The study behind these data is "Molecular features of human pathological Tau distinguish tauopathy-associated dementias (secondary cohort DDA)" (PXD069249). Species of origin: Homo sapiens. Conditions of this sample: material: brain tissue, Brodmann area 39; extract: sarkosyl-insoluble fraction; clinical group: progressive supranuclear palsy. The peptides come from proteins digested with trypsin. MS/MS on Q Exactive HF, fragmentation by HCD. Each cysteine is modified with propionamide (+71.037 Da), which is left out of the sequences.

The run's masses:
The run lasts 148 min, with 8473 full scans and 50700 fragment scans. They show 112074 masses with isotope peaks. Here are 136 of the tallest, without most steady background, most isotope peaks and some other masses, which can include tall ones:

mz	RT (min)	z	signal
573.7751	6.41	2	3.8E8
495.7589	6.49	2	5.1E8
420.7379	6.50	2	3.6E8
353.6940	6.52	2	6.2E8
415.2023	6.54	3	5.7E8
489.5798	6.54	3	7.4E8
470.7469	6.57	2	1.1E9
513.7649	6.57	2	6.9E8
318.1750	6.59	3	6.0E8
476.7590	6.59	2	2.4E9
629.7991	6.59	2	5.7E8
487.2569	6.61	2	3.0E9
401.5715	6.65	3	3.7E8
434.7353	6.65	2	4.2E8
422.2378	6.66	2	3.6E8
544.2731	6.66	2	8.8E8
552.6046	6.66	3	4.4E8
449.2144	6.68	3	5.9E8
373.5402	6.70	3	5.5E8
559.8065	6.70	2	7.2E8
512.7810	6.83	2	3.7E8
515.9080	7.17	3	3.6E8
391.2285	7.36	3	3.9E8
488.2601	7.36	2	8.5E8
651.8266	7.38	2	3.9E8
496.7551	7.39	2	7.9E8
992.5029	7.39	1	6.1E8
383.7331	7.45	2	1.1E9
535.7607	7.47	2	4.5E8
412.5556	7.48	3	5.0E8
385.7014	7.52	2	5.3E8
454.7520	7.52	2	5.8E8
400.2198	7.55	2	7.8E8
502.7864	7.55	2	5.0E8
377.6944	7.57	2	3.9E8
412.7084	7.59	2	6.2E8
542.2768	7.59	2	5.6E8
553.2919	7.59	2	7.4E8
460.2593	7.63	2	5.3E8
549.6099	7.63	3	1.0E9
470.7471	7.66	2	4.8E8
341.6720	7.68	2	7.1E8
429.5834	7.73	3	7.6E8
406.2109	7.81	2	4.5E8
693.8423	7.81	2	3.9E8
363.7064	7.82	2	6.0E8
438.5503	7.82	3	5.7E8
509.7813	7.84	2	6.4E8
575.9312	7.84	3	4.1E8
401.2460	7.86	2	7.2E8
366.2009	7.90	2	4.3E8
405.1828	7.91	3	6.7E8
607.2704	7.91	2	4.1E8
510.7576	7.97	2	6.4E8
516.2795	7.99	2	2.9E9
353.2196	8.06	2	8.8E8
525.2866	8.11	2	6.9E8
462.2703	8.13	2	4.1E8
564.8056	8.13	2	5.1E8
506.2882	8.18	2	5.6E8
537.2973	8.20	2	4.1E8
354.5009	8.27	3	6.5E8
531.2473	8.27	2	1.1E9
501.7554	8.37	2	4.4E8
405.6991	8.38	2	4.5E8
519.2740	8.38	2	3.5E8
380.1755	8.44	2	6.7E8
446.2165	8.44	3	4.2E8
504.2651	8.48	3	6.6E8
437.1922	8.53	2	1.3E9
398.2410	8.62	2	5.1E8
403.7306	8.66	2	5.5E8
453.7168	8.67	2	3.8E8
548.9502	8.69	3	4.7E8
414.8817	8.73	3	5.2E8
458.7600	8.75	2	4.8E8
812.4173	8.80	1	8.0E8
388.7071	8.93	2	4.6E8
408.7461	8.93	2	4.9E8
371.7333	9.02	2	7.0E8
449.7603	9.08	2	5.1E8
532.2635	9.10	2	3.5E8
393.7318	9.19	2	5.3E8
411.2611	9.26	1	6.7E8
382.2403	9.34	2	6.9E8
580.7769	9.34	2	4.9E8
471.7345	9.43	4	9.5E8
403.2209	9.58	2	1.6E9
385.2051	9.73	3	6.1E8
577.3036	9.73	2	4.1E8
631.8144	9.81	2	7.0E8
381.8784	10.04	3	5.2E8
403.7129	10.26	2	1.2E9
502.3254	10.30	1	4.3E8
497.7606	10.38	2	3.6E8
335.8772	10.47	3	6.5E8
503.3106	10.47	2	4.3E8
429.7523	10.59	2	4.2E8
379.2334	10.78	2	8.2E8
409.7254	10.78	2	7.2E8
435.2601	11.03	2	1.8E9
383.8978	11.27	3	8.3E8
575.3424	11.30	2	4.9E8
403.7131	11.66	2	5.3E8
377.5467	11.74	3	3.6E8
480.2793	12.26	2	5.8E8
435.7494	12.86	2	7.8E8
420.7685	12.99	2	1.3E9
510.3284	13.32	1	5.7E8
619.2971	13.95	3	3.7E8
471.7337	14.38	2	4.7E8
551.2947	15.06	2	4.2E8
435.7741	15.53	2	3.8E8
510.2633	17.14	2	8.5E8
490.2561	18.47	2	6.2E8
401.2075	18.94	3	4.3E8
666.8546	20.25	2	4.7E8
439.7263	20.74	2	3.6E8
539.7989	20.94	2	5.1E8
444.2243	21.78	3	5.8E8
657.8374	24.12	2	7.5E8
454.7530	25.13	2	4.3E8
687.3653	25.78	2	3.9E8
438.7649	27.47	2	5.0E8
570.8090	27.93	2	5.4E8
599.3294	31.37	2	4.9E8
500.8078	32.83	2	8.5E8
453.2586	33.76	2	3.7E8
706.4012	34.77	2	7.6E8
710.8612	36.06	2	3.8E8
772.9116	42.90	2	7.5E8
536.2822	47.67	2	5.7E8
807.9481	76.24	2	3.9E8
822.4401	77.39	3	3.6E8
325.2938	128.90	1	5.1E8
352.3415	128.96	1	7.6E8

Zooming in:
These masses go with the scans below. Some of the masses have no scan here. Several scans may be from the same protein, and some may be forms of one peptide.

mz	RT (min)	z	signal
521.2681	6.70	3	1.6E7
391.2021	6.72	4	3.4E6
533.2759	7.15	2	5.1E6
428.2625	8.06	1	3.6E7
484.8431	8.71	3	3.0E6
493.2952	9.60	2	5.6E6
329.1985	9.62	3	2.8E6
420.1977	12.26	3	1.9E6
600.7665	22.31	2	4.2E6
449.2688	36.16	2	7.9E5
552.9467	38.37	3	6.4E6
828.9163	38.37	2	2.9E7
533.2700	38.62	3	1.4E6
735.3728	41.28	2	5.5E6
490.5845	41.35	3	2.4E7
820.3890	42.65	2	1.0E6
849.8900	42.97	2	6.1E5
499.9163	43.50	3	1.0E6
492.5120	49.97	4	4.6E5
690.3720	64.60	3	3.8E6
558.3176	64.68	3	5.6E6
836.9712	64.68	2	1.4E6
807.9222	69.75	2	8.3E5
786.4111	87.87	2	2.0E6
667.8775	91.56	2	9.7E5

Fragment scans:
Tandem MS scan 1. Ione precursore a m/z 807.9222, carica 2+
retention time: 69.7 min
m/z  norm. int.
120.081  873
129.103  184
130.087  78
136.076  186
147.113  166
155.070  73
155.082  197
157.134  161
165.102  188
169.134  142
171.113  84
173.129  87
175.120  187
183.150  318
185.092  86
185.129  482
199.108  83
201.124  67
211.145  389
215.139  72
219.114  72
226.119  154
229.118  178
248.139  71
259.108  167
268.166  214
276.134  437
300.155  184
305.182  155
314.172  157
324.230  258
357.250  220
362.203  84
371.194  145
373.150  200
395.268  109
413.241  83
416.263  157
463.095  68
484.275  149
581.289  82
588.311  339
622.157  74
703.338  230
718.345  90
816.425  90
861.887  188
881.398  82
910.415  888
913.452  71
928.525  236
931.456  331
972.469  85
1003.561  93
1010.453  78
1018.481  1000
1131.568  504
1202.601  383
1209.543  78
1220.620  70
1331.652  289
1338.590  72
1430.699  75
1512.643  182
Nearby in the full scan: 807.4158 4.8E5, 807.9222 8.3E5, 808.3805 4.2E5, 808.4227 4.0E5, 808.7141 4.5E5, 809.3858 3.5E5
Sequence: LAVEALSS[+27.9949]LDGDLAGR
Confidence: 90%
Assigned peaks: 157.134 = a2; 175.120 = y1; 185.129 = b2; 300.155 = internal AVE; 314.172 = internal EAL; 371.194 = internal AVEA; 413.241 = b4; 416.263 = y4; 484.275 = b5; 588.311 = y6; 703.338 = y7; 816.425 = y8; 931.456 = y9; 1018.481 = y10; 1131.568 = y11; 1202.601 = y12; 1331.652 = y13; 1430.699 = y14

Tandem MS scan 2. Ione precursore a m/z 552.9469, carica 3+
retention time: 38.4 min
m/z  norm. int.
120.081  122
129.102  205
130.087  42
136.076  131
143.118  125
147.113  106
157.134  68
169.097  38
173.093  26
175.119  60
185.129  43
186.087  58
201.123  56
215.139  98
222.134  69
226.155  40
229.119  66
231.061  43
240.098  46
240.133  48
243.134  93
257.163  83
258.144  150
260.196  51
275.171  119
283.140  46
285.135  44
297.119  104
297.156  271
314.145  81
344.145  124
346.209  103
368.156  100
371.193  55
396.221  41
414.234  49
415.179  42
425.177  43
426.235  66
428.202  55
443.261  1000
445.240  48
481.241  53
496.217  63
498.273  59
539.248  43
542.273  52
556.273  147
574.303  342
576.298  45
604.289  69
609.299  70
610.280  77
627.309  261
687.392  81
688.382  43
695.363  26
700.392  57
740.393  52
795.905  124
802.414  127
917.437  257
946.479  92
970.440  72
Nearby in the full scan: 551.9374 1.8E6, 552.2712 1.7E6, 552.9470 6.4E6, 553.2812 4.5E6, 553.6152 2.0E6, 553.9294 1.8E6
Sequence: LEQGQAIDDLMPAQK
Confidence: 99%
Assigned peaks: 129.102 = y1-H2O; 130.087 = y1-NH3; 147.113 = y1; 157.134 = internal AI-CO; 169.097 = internal PA; 185.129 = internal AI; 186.087 = internal QG; 201.123 = internal ID-CO; 215.139 = a2; 222.134 = y4^2; 229.119 = internal ID; 231.061 = internal DD; 243.134 = b2; 257.163 = y2-H2O; 258.144 = y2-NH3; 275.171 = y2; 297.156 = internal PAQ; 314.145 = internal QGQ; 344.145 = internal IDD; 346.209 = y3; 371.193 = b3; 415.179 = internal AIDD; 426.235 = y4-NH3; 443.261 = y4; 539.248 = b5-NH3; 542.273 = y10-H2O^2; 556.273 = b5; 574.303 = y5; 609.299 = b6-H2O; 610.280 = b6-NH3; 627.309 = b6; 687.392 = y6; 740.393 = b7; 802.414 = y7; 917.437 = y8; 970.440 = b9

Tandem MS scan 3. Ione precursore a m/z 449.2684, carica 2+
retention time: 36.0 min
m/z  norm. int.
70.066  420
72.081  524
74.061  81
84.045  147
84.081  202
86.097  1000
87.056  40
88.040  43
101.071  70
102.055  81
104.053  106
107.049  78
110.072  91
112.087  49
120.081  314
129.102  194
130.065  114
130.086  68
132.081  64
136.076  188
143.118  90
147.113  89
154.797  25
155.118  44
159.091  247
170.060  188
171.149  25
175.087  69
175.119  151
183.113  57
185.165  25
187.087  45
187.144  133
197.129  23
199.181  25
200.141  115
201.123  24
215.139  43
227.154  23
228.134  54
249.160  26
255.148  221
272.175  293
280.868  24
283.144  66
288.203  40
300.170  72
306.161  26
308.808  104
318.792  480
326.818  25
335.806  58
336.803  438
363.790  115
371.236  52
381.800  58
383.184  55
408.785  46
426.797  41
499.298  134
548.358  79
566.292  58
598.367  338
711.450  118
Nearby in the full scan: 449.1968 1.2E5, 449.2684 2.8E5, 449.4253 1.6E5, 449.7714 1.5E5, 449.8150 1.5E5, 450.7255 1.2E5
Sequence: WLVQVPR
Confidence: 99%
Assigned peaks: 70.066 = imm. P; 72.081 = imm. V; 84.045 = imm. Q-NH3; 86.097 = imm. L/I; 101.071 = imm. Q; 112.087 = imm. R-NH3; 159.091 = imm. W; 175.119 = y1; 197.129 = internal VP; 228.134 = internal VQ; 255.148 = y2-NH3; 272.175 = y2; 300.170 = b2; 371.236 = y3; 499.298 = y4; 598.367 = y5; 711.450 = y6

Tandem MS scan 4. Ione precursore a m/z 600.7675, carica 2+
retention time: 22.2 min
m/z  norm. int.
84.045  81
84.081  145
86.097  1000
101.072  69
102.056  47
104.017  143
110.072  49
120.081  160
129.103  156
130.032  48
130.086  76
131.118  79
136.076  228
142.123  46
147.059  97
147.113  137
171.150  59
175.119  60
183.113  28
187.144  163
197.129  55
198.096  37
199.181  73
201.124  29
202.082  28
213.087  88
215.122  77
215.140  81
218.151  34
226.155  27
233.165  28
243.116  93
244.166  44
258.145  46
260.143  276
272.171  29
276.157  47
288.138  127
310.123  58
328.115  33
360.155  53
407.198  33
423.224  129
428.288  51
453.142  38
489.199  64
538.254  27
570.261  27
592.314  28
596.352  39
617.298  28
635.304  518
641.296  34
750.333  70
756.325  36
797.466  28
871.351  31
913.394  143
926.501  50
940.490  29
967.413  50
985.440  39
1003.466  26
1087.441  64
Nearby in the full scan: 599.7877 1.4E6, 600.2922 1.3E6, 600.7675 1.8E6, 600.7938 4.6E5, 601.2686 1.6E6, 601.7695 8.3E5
Sequence: LCYDPDFEK
Confidence: 99%
Assigned peaks: 84.045 = imm. E-H2O; 84.081 = imm. K-NH3; 86.097 = imm. L/I; 102.056 = imm. E; 120.081 = imm. F; 129.103 = y1-H2O; 130.086 = y1-NH3; 136.076 = imm. Y; 147.113 = y1; 213.087 = internal DP; 258.145 = y2-H2O; 260.143 = a2; 276.157 = y2; 288.138 = b2; 328.115 = internal DPD; 360.155 = internal PDF; 423.224 = y3; 453.142 = internal CYD; 489.199 = internal PDFE; 538.254 = y4; 617.298 = y5-H2O; 635.304 = y5; 750.333 = y6; 913.394 = y7; 1087.441 = y8

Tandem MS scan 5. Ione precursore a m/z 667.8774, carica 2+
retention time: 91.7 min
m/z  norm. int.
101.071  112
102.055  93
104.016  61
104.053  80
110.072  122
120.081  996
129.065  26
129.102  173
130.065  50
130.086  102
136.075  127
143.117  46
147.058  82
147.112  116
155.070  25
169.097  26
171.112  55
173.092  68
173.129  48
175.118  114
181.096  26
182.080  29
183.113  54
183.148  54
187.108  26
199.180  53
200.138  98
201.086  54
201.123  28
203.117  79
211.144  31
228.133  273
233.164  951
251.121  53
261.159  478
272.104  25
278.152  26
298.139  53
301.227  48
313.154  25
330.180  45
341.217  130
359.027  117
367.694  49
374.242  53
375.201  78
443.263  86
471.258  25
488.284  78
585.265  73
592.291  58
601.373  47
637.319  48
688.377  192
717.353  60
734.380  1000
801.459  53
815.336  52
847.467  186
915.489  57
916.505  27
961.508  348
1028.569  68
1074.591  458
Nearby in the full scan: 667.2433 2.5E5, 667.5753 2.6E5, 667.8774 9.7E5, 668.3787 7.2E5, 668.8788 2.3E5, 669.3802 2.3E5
Sequence: FILNLPTFS[+27.9949]VR
Confidence: 60%
Close rivals: FILNLPT[+27.9949]FSVR, probability 25%; none of these, probability 15%
The peaks do not settle the modification site.
Assigned peaks under the best match: 120.081 = imm. F; 175.118 = y1; 183.148 = internal LP-CO; 200.138 = internal LN-CO; 211.144 = internal LP; 228.133 = internal LN; 233.164 = a2; 261.159 = b2; 341.217 = internal ILN; 367.694 = y6^2; 374.242 = b3; 471.258 = b4-NH3; 488.284 = b4; 601.373 = b5; 717.353 = y6-NH3; 734.380 = y6; 847.467 = y7; 961.508 = y8; 1074.591 = y9

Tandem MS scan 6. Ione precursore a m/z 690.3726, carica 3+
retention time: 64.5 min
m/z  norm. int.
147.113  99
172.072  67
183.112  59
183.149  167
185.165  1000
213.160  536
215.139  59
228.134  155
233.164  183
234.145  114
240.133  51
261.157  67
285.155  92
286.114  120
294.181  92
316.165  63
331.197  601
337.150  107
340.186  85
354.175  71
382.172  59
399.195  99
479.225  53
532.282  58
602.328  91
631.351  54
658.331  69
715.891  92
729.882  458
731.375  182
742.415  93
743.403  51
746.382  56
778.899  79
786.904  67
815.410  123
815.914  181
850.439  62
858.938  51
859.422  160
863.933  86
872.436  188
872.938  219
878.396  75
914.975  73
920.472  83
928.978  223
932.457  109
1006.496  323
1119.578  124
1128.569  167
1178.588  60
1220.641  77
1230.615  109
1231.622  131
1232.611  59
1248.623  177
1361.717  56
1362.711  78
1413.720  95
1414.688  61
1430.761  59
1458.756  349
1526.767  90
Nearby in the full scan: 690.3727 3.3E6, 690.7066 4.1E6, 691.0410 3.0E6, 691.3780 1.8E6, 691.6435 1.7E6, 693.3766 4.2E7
Sequence: ITQAVLGAHDGGVFGLCALR
Confidence: 90%
Assigned peaks: 215.139 = b2; 532.282 = b11^2; 658.331 = y12^2; 778.899 = y15^2; 1178.588 = y11

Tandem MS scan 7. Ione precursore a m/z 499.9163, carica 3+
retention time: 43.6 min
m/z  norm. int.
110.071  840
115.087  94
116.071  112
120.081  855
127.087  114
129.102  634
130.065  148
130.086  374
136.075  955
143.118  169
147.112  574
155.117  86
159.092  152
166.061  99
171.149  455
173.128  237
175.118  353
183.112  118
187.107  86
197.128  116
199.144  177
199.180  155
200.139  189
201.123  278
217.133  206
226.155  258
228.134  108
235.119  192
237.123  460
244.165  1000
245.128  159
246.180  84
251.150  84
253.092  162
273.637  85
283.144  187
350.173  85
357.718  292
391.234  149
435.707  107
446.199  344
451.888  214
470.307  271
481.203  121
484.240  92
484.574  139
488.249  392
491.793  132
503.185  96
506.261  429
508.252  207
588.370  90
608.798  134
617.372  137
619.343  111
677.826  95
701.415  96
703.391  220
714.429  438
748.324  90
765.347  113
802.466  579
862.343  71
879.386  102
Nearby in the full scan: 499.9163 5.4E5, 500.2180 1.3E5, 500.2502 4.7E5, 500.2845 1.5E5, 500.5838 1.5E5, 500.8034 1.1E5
Sequence: NGIHDLDNIS[+27.9949]FPK
Confidence: 90%
Assigned peaks: 110.071 = imm. H; 120.081 = imm. F; 129.102 = y1-H2O; 130.086 = y1-NH3; 147.112 = y1; 226.155 = y2-H2O; 244.165 = y2; 391.234 = y3; 481.203 = internal HDLD; 488.249 = y4-H2O; 506.261 = y4; 619.343 = y5; 748.324 = b7-NH3; 765.347 = b7; 879.386 = b8

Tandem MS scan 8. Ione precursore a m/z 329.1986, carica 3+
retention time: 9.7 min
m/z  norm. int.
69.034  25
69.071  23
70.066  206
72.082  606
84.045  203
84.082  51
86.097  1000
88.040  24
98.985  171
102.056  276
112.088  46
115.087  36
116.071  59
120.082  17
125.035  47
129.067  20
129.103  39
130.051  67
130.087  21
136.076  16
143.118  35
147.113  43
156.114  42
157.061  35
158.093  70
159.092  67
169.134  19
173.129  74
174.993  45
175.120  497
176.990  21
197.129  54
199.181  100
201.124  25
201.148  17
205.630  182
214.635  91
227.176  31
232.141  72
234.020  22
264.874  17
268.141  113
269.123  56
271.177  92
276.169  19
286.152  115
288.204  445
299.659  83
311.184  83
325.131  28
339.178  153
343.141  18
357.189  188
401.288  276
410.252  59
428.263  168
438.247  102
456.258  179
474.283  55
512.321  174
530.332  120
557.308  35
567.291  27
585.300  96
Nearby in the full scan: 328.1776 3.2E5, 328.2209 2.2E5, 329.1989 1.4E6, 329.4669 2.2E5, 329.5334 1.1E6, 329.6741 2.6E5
Sequence: ERAVELLR
Confidence: 99%
Assigned peaks: 72.082 = imm. V; 84.045 = imm. E-H2O; 86.097 = imm. L/I; 102.056 = a1; 112.088 = imm. R-NH3; 158.093 = y1-NH3; 175.120 = y1; 199.181 = internal LL-CO; 201.148 = y3^2; 227.176 = internal LL; 268.141 = b2-H2O; 269.123 = b2-NH3; 271.177 = y2-NH3; 286.152 = b2; 288.204 = y2; 339.178 = b3-H2O; 357.189 = b3; 401.288 = y3; 428.263 = a4; 438.247 = b4-H2O; 456.258 = b4; 512.321 = y4-H2O; 530.332 = y4; 557.308 = a5; 567.291 = b5-H2O; 585.300 = b5

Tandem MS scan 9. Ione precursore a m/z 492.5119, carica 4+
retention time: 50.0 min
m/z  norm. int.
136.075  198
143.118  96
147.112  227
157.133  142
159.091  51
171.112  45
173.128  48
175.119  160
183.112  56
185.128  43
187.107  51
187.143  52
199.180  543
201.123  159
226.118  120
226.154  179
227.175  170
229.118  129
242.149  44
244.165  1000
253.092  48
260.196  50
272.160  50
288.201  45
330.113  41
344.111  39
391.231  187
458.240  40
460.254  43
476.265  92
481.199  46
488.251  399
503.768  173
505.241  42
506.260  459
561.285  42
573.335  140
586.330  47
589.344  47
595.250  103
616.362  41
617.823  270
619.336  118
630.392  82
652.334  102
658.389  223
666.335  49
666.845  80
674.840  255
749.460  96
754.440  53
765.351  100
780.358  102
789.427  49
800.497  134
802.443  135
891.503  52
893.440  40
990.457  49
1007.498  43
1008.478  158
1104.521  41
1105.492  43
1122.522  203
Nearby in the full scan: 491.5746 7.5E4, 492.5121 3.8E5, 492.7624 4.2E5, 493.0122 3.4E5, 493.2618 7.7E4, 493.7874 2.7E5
Compared with scan 7, the neutral mass is about 469.29 Da heavier. The peaks in common include that scan's y1, y2, y3, y4 and y5.
Sequence: IIDKNGIHDLDNIS[+27.9949]FPK
Confidence: 90%
Assigned peaks: 143.118 = internal GI-CO; 147.112 = y1; 171.112 = internal GI; 199.180 = a2; 201.123 = internal ID-CO; 226.154 = y2-H2O; 227.175 = b2; 229.118 = internal ID; 244.165 = y2; 253.092 = internal HD; 391.231 = y3; 481.199 = internal HDLD; 488.251 = prec-NH3^4; 503.768 = b9^2; 506.260 = y4; 617.823 = b11^2; 619.336 = y5; 666.335 = b12-NH3^2; 674.840 = b12^2; 754.440 = b7; 891.503 = b8

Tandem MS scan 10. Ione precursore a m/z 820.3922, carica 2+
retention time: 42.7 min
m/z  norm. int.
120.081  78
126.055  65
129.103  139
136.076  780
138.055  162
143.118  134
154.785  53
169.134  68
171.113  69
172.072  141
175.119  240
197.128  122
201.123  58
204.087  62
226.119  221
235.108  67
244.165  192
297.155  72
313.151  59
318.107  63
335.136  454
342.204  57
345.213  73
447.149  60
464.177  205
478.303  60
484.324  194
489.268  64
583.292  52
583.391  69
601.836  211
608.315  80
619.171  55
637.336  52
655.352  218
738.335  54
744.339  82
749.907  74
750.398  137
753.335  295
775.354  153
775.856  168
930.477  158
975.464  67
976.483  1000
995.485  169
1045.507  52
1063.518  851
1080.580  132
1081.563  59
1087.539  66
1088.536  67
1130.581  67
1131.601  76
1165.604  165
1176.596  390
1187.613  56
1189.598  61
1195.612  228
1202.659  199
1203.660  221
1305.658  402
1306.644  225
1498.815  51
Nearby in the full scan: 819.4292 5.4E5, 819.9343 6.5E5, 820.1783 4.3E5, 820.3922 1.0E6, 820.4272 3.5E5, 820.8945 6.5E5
Sequence: NGYELSPT[+27.9949]AAANFTR
Confidence: 85%
Close rivals: none of these, probability 15%
Assigned peaks: 120.081 = imm. F; 136.076 = imm. Y; 172.072 = b2; 175.119 = y1; 201.123 = internal LS; 318.107 = b3-NH3; 335.136 = b3; 447.149 = b4-NH3; 464.177 = b4; 608.315 = y5; 750.398 = y7; 976.483 = y9; 1045.507 = y10-H2O; 1063.518 = y10; 1176.596 = y11; 1305.658 = y12

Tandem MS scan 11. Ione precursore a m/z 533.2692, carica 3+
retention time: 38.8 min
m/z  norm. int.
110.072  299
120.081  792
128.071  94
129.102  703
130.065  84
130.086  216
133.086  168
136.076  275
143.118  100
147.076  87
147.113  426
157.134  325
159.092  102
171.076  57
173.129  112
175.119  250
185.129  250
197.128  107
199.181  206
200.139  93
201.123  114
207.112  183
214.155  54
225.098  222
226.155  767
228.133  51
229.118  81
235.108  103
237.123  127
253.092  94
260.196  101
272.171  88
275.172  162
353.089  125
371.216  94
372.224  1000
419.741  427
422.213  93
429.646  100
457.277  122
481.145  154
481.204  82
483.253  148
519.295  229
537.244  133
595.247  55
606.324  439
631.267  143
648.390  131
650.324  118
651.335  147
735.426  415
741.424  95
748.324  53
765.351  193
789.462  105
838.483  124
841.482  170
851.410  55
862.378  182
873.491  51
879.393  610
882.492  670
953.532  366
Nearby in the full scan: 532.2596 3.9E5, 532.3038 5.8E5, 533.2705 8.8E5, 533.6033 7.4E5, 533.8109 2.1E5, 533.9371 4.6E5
Compared with scan 7, this peptide measures about 100.06 Da heavier. Recurring here: that scan's b7 and b8. Shifted by that mass: scan 7's y4 to 606.324 (y5 here).
Sequence: NGIHDLDNISFPKQ
Confidence: 99%
Assigned peaks: 110.072 = imm. H; 120.081 = imm. F; 147.076 = y1; 275.172 = y2; 372.224 = y3; 422.213 = b4; 481.204 = internal HDLD; 519.295 = y4; 537.244 = b5; 606.324 = y5; 650.324 = b6; 748.324 = b7-NH3; 765.351 = b7; 879.393 = b8

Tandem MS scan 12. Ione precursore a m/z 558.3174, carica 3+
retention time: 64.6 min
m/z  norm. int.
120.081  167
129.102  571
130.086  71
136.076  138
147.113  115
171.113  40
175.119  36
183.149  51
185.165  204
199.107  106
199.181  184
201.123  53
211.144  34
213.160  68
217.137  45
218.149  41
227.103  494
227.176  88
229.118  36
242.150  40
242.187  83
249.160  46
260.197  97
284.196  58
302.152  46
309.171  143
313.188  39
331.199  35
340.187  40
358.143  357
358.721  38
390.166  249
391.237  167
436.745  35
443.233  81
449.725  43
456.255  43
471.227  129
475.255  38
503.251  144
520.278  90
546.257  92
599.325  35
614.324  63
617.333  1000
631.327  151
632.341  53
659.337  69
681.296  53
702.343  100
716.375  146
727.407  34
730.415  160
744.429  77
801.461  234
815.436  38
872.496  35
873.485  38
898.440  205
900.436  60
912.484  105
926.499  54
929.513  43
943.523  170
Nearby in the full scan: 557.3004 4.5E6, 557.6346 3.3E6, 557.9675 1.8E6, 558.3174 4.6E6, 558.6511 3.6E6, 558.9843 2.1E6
Sequence: LKPEYLQALPEMLK
Confidence: 99%
Assigned peaks: 129.102 = y1-H2O; 130.086 = y1-NH3; 136.076 = imm. Y; 147.113 = y1; 183.149 = internal LP-CO; 199.107 = internal PE-CO; 211.144 = internal LP; 227.103 = internal PE; 242.150 = internal LQ; 242.187 = b2; 260.197 = y2; 309.171 = y5^2; 313.188 = internal LQA; 340.187 = internal LPE; 358.143 = internal PEM; 390.166 = internal PEY; 391.237 = y3; 436.745 = b7^2; 456.255 = y8-H2O^2; 471.227 = internal LPEM; 503.251 = y4-NH3; 520.278 = y4; 599.325 = y5-H2O; 614.324 = b5-NH3; 617.333 = y5; 659.337 = y11-NH3^2; 702.343 = internal PEYLQA; 716.375 = y12^2; 727.407 = b6-NH3; 730.415 = y6; 744.429 = b6; 801.461 = y7; 872.496 = b7; 912.484 = y8-NH3; 926.499 = b8-NH3; 929.513 = y8; 943.523 = b8

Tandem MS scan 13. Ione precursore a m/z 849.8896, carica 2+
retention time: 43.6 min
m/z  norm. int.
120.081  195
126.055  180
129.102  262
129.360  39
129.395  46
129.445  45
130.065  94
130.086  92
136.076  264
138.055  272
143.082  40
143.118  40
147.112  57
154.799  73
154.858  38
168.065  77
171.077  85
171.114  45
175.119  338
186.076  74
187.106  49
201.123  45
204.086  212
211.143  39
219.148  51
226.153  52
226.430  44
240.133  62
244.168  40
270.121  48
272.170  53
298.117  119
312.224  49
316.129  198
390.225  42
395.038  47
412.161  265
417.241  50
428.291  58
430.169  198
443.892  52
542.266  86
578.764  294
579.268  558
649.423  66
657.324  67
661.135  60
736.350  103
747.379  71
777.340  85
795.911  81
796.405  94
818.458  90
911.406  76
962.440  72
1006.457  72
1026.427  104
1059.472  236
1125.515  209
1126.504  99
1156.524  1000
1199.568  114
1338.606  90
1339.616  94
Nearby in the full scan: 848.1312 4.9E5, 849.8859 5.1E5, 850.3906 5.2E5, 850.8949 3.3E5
Sequence: EWNLPPNAPACMER
Confidence: 90%
Assigned peaks: 175.119 = y1; 240.133 = internal APA; 298.117 = b2-H2O; 316.129 = b2; 412.161 = b3-H2O; 430.169 = b3; 578.764 = y10^2; 777.340 = y6; 1059.472 = y9; 1156.524 = y10

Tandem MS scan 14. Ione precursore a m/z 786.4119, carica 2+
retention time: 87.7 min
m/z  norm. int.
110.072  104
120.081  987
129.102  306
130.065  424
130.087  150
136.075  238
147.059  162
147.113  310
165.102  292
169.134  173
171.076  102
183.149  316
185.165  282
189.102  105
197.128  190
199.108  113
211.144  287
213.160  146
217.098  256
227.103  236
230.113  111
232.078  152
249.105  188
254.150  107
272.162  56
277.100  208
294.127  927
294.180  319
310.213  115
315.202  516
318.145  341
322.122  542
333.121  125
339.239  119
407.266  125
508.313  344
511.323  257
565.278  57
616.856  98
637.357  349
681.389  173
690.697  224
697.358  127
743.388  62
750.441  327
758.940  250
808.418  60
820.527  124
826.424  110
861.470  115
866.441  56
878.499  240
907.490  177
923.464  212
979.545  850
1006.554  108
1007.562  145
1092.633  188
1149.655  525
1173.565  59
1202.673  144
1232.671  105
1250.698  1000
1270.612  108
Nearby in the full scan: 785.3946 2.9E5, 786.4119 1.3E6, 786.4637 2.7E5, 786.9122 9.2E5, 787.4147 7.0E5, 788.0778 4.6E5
Sequence: FCTGLTQIETLFK
Confidence: 99%
Assigned peaks: 120.081 = imm. F; 129.102 = y1-H2O; 130.087 = y1-NH3; 147.113 = y1; 230.113 = internal TQ; 254.150 = internal TGL-H2O; 272.162 = internal TGL; 294.127 = a2; 294.180 = y2; 322.122 = b2; 333.121 = internal CTG; 407.266 = y3; 508.313 = y4; 637.357 = y5; 750.441 = y6; 861.470 = y7-NH3; 878.499 = y7; 979.545 = y8; 1092.633 = y9; 1149.655 = y10; 1250.698 = y11

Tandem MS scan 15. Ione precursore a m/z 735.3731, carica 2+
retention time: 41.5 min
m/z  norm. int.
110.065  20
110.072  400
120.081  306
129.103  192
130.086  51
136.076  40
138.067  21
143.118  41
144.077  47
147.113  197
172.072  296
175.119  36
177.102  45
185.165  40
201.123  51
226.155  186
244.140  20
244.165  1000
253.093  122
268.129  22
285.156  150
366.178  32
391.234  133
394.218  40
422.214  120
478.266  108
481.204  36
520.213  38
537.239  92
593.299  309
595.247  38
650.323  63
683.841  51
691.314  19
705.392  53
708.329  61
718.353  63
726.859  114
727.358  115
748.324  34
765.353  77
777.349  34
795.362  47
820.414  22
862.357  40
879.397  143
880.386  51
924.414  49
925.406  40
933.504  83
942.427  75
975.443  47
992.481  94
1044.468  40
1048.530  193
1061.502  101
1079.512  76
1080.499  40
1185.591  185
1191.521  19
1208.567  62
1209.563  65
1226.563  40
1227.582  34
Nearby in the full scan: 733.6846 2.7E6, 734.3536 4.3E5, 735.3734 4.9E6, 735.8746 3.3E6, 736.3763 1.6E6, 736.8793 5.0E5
Relative to scan 7, this peptide measures about 28.00 Da lighter. Shared peaks include scan 7's b7, b8, y1, y2 and y3. Moved by the same mass: that scan's y4 to 478.266.
Sequence: NGIHDLDNISFPK
Confidence: 99%
Assigned peaks: 110.072 = imm. H; 120.081 = imm. F; 129.103 = y1-H2O; 130.086 = y1-NH3; 144.077 = a2; 147.113 = y1; 172.072 = b2; 201.123 = internal IS; 226.155 = y2-H2O; 244.165 = y2; 253.093 = internal HD; 268.129 = b3-NH3; 285.156 = b3; 366.178 = internal IHD; 391.234 = y3; 394.218 = a4; 422.214 = b4; 478.266 = y4; 481.204 = internal HDLD; 520.213 = b5-NH3; 537.239 = b5; 593.299 = y10^2; 650.323 = b6; 705.392 = y6; 726.859 = prec-NH3^2; 727.358 = prec-NH3^2 13C; 748.324 = b7-NH3; 765.353 = b7; 820.414 = y7; 879.397 = b8; 933.504 = y8; 992.481 = b9; 1048.530 = y9; 1061.502 = b10-H2O; 1079.512 = b10; 1185.591 = y10; 1208.567 = b11-H2O; 1209.563 = b11-NH3

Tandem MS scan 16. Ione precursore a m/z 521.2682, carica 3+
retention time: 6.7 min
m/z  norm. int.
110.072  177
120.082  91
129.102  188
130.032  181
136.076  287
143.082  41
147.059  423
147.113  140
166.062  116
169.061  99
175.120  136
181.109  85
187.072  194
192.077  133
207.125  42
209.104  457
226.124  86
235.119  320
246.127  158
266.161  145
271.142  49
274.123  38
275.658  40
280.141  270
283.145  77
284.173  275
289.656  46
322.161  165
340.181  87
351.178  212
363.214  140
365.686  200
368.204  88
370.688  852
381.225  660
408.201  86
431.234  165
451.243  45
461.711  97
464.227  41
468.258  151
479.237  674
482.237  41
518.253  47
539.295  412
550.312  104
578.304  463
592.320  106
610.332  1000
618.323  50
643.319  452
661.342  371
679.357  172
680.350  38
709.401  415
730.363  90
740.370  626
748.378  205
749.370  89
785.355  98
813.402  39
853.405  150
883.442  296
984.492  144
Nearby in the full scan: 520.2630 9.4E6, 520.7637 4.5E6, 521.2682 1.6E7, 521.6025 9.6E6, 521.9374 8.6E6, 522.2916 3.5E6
Sequence: AHAAQVTCVAASPHK
Confidence: 99%
Assigned peaks: 110.072 = imm. H; 129.102 = y1-H2O; 143.082 = internal AA; 147.113 = y1; 181.109 = a2; 207.125 = internal PH-CO; 209.104 = b2; 235.119 = internal PH; 246.127 = internal CV-CO; 266.161 = y2-H2O; 271.142 = internal AAQ; 274.123 = internal CV; 280.141 = b3; 284.173 = y2; 289.656 = b6^2; 340.181 = b7^2; 351.178 = b4; 363.214 = y3-H2O; 381.225 = y3; 408.201 = internal HAAQ; 451.243 = a5; 468.258 = y4; 479.237 = b5; 539.295 = y5; 550.312 = a6; 578.304 = b6; 592.320 = y6-H2O; 610.332 = y6; 661.342 = b7-H2O; 679.357 = b7; 709.401 = y7; 853.405 = b8; 883.442 = y8; 984.492 = y9

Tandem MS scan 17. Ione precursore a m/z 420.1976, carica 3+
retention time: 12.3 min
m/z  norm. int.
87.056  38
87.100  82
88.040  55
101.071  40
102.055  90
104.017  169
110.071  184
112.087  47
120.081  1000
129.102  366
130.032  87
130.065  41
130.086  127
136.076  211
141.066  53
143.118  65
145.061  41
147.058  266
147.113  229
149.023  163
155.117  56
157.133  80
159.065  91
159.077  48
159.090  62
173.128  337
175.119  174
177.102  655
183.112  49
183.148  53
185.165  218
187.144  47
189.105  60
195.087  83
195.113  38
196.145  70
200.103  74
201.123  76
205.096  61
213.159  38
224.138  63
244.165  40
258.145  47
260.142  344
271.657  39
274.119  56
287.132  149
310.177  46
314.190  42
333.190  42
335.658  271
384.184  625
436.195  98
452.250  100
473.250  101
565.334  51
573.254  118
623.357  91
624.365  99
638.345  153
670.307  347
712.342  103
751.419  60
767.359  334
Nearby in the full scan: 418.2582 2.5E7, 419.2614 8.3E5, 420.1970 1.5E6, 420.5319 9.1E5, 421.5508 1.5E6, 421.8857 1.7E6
Sequence: GFCLPPHCSR
Confidence: 99%
Assigned peaks: 110.071 = imm. H; 112.087 = imm. R-NH3; 120.081 = imm. F; 175.119 = y1; 177.102 = a2; 195.113 = internal PP; 205.096 = b2; 287.132 = y4^2; 335.658 = y5^2; 384.184 = y6^2; 436.195 = y3; 573.254 = y4; 670.307 = y5; 767.359 = y6

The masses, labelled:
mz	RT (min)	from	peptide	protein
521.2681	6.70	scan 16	AHAAQVTCVAASPHK	WDR77
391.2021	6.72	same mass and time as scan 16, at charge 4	AHAAQVTCVAASPHK	WDR77
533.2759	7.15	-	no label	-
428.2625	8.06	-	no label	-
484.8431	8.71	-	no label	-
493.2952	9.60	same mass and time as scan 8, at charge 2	ERAVELLR	PSMB2
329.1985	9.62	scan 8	ERAVELLR	PSMB2
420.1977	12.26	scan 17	GFCLPPHCSR	CKB
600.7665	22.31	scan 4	LCYDPDFEK	GSTM2 (or a close relative)
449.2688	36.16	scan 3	WLVQVPR	AMPD2
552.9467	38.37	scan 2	LEQGQAIDDLMPAQK	CKB
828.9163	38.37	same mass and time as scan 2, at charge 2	LEQGQAIDDLMPAQK	CKB
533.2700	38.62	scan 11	NGIHDLDNISFPKQ	PSMB2
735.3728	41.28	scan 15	NGIHDLDNISFPK	PSMB2
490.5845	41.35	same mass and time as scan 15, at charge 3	NGIHDLDNISFPK	PSMB2
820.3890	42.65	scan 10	NGYELSPT[+27.9949]AAANFTR	PSMB2
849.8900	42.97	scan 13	EWNLPPNAPACMER	WDR77
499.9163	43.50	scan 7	NGIHDLDNIS[+27.9949]FPK	PSMB2
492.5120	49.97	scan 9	IIDKNGIHDLDNIS[+27.9949]FPK	PSMB2
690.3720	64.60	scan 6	ITQAVLGAHDGGVFGLCALR	EML2
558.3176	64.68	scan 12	LKPEYLQALPEMLK	GSTM2
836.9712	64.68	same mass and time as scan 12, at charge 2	LKPEYLQALPEMLK	GSTM2
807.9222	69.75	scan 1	LAVEALSS[+27.9949]LDGDLAGR	CKB
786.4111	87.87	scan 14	FCTGLTQIETLFK	CKB
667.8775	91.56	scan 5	FILNLPTFS[+27.9949]VR (site uncertain)	PSMB2

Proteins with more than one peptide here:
- Scans 1, 2, 14 and 17: 4 peptides of Creatine kinase B-type (CKB, P12277). These scans cover residues 139-148, 157-172, 253-265 and 367-381 of its 381 residues.
- Scans 4 and 12: 2 peptides of Glutathione S-transferase Mu 2 (GSTM2, P28161). These scans cover residues 114-136 of its 218 residues. 1 of the peptides could also come from a close relative.
- Scans 5, 7, 8, 9, 10, 11 and 15: 6 peptides of Proteasome subunit beta type-2 (PSMB2, P49721). These scans cover residues 71-85, 154-161 and 171-199 of its 201 residues.
- Scans 13 and 16: 2 peptides of Methylosome protein WDR77 (WDR77, Q9BQA1). These scans cover residues 16-29 and 165-179 of its 342 residues.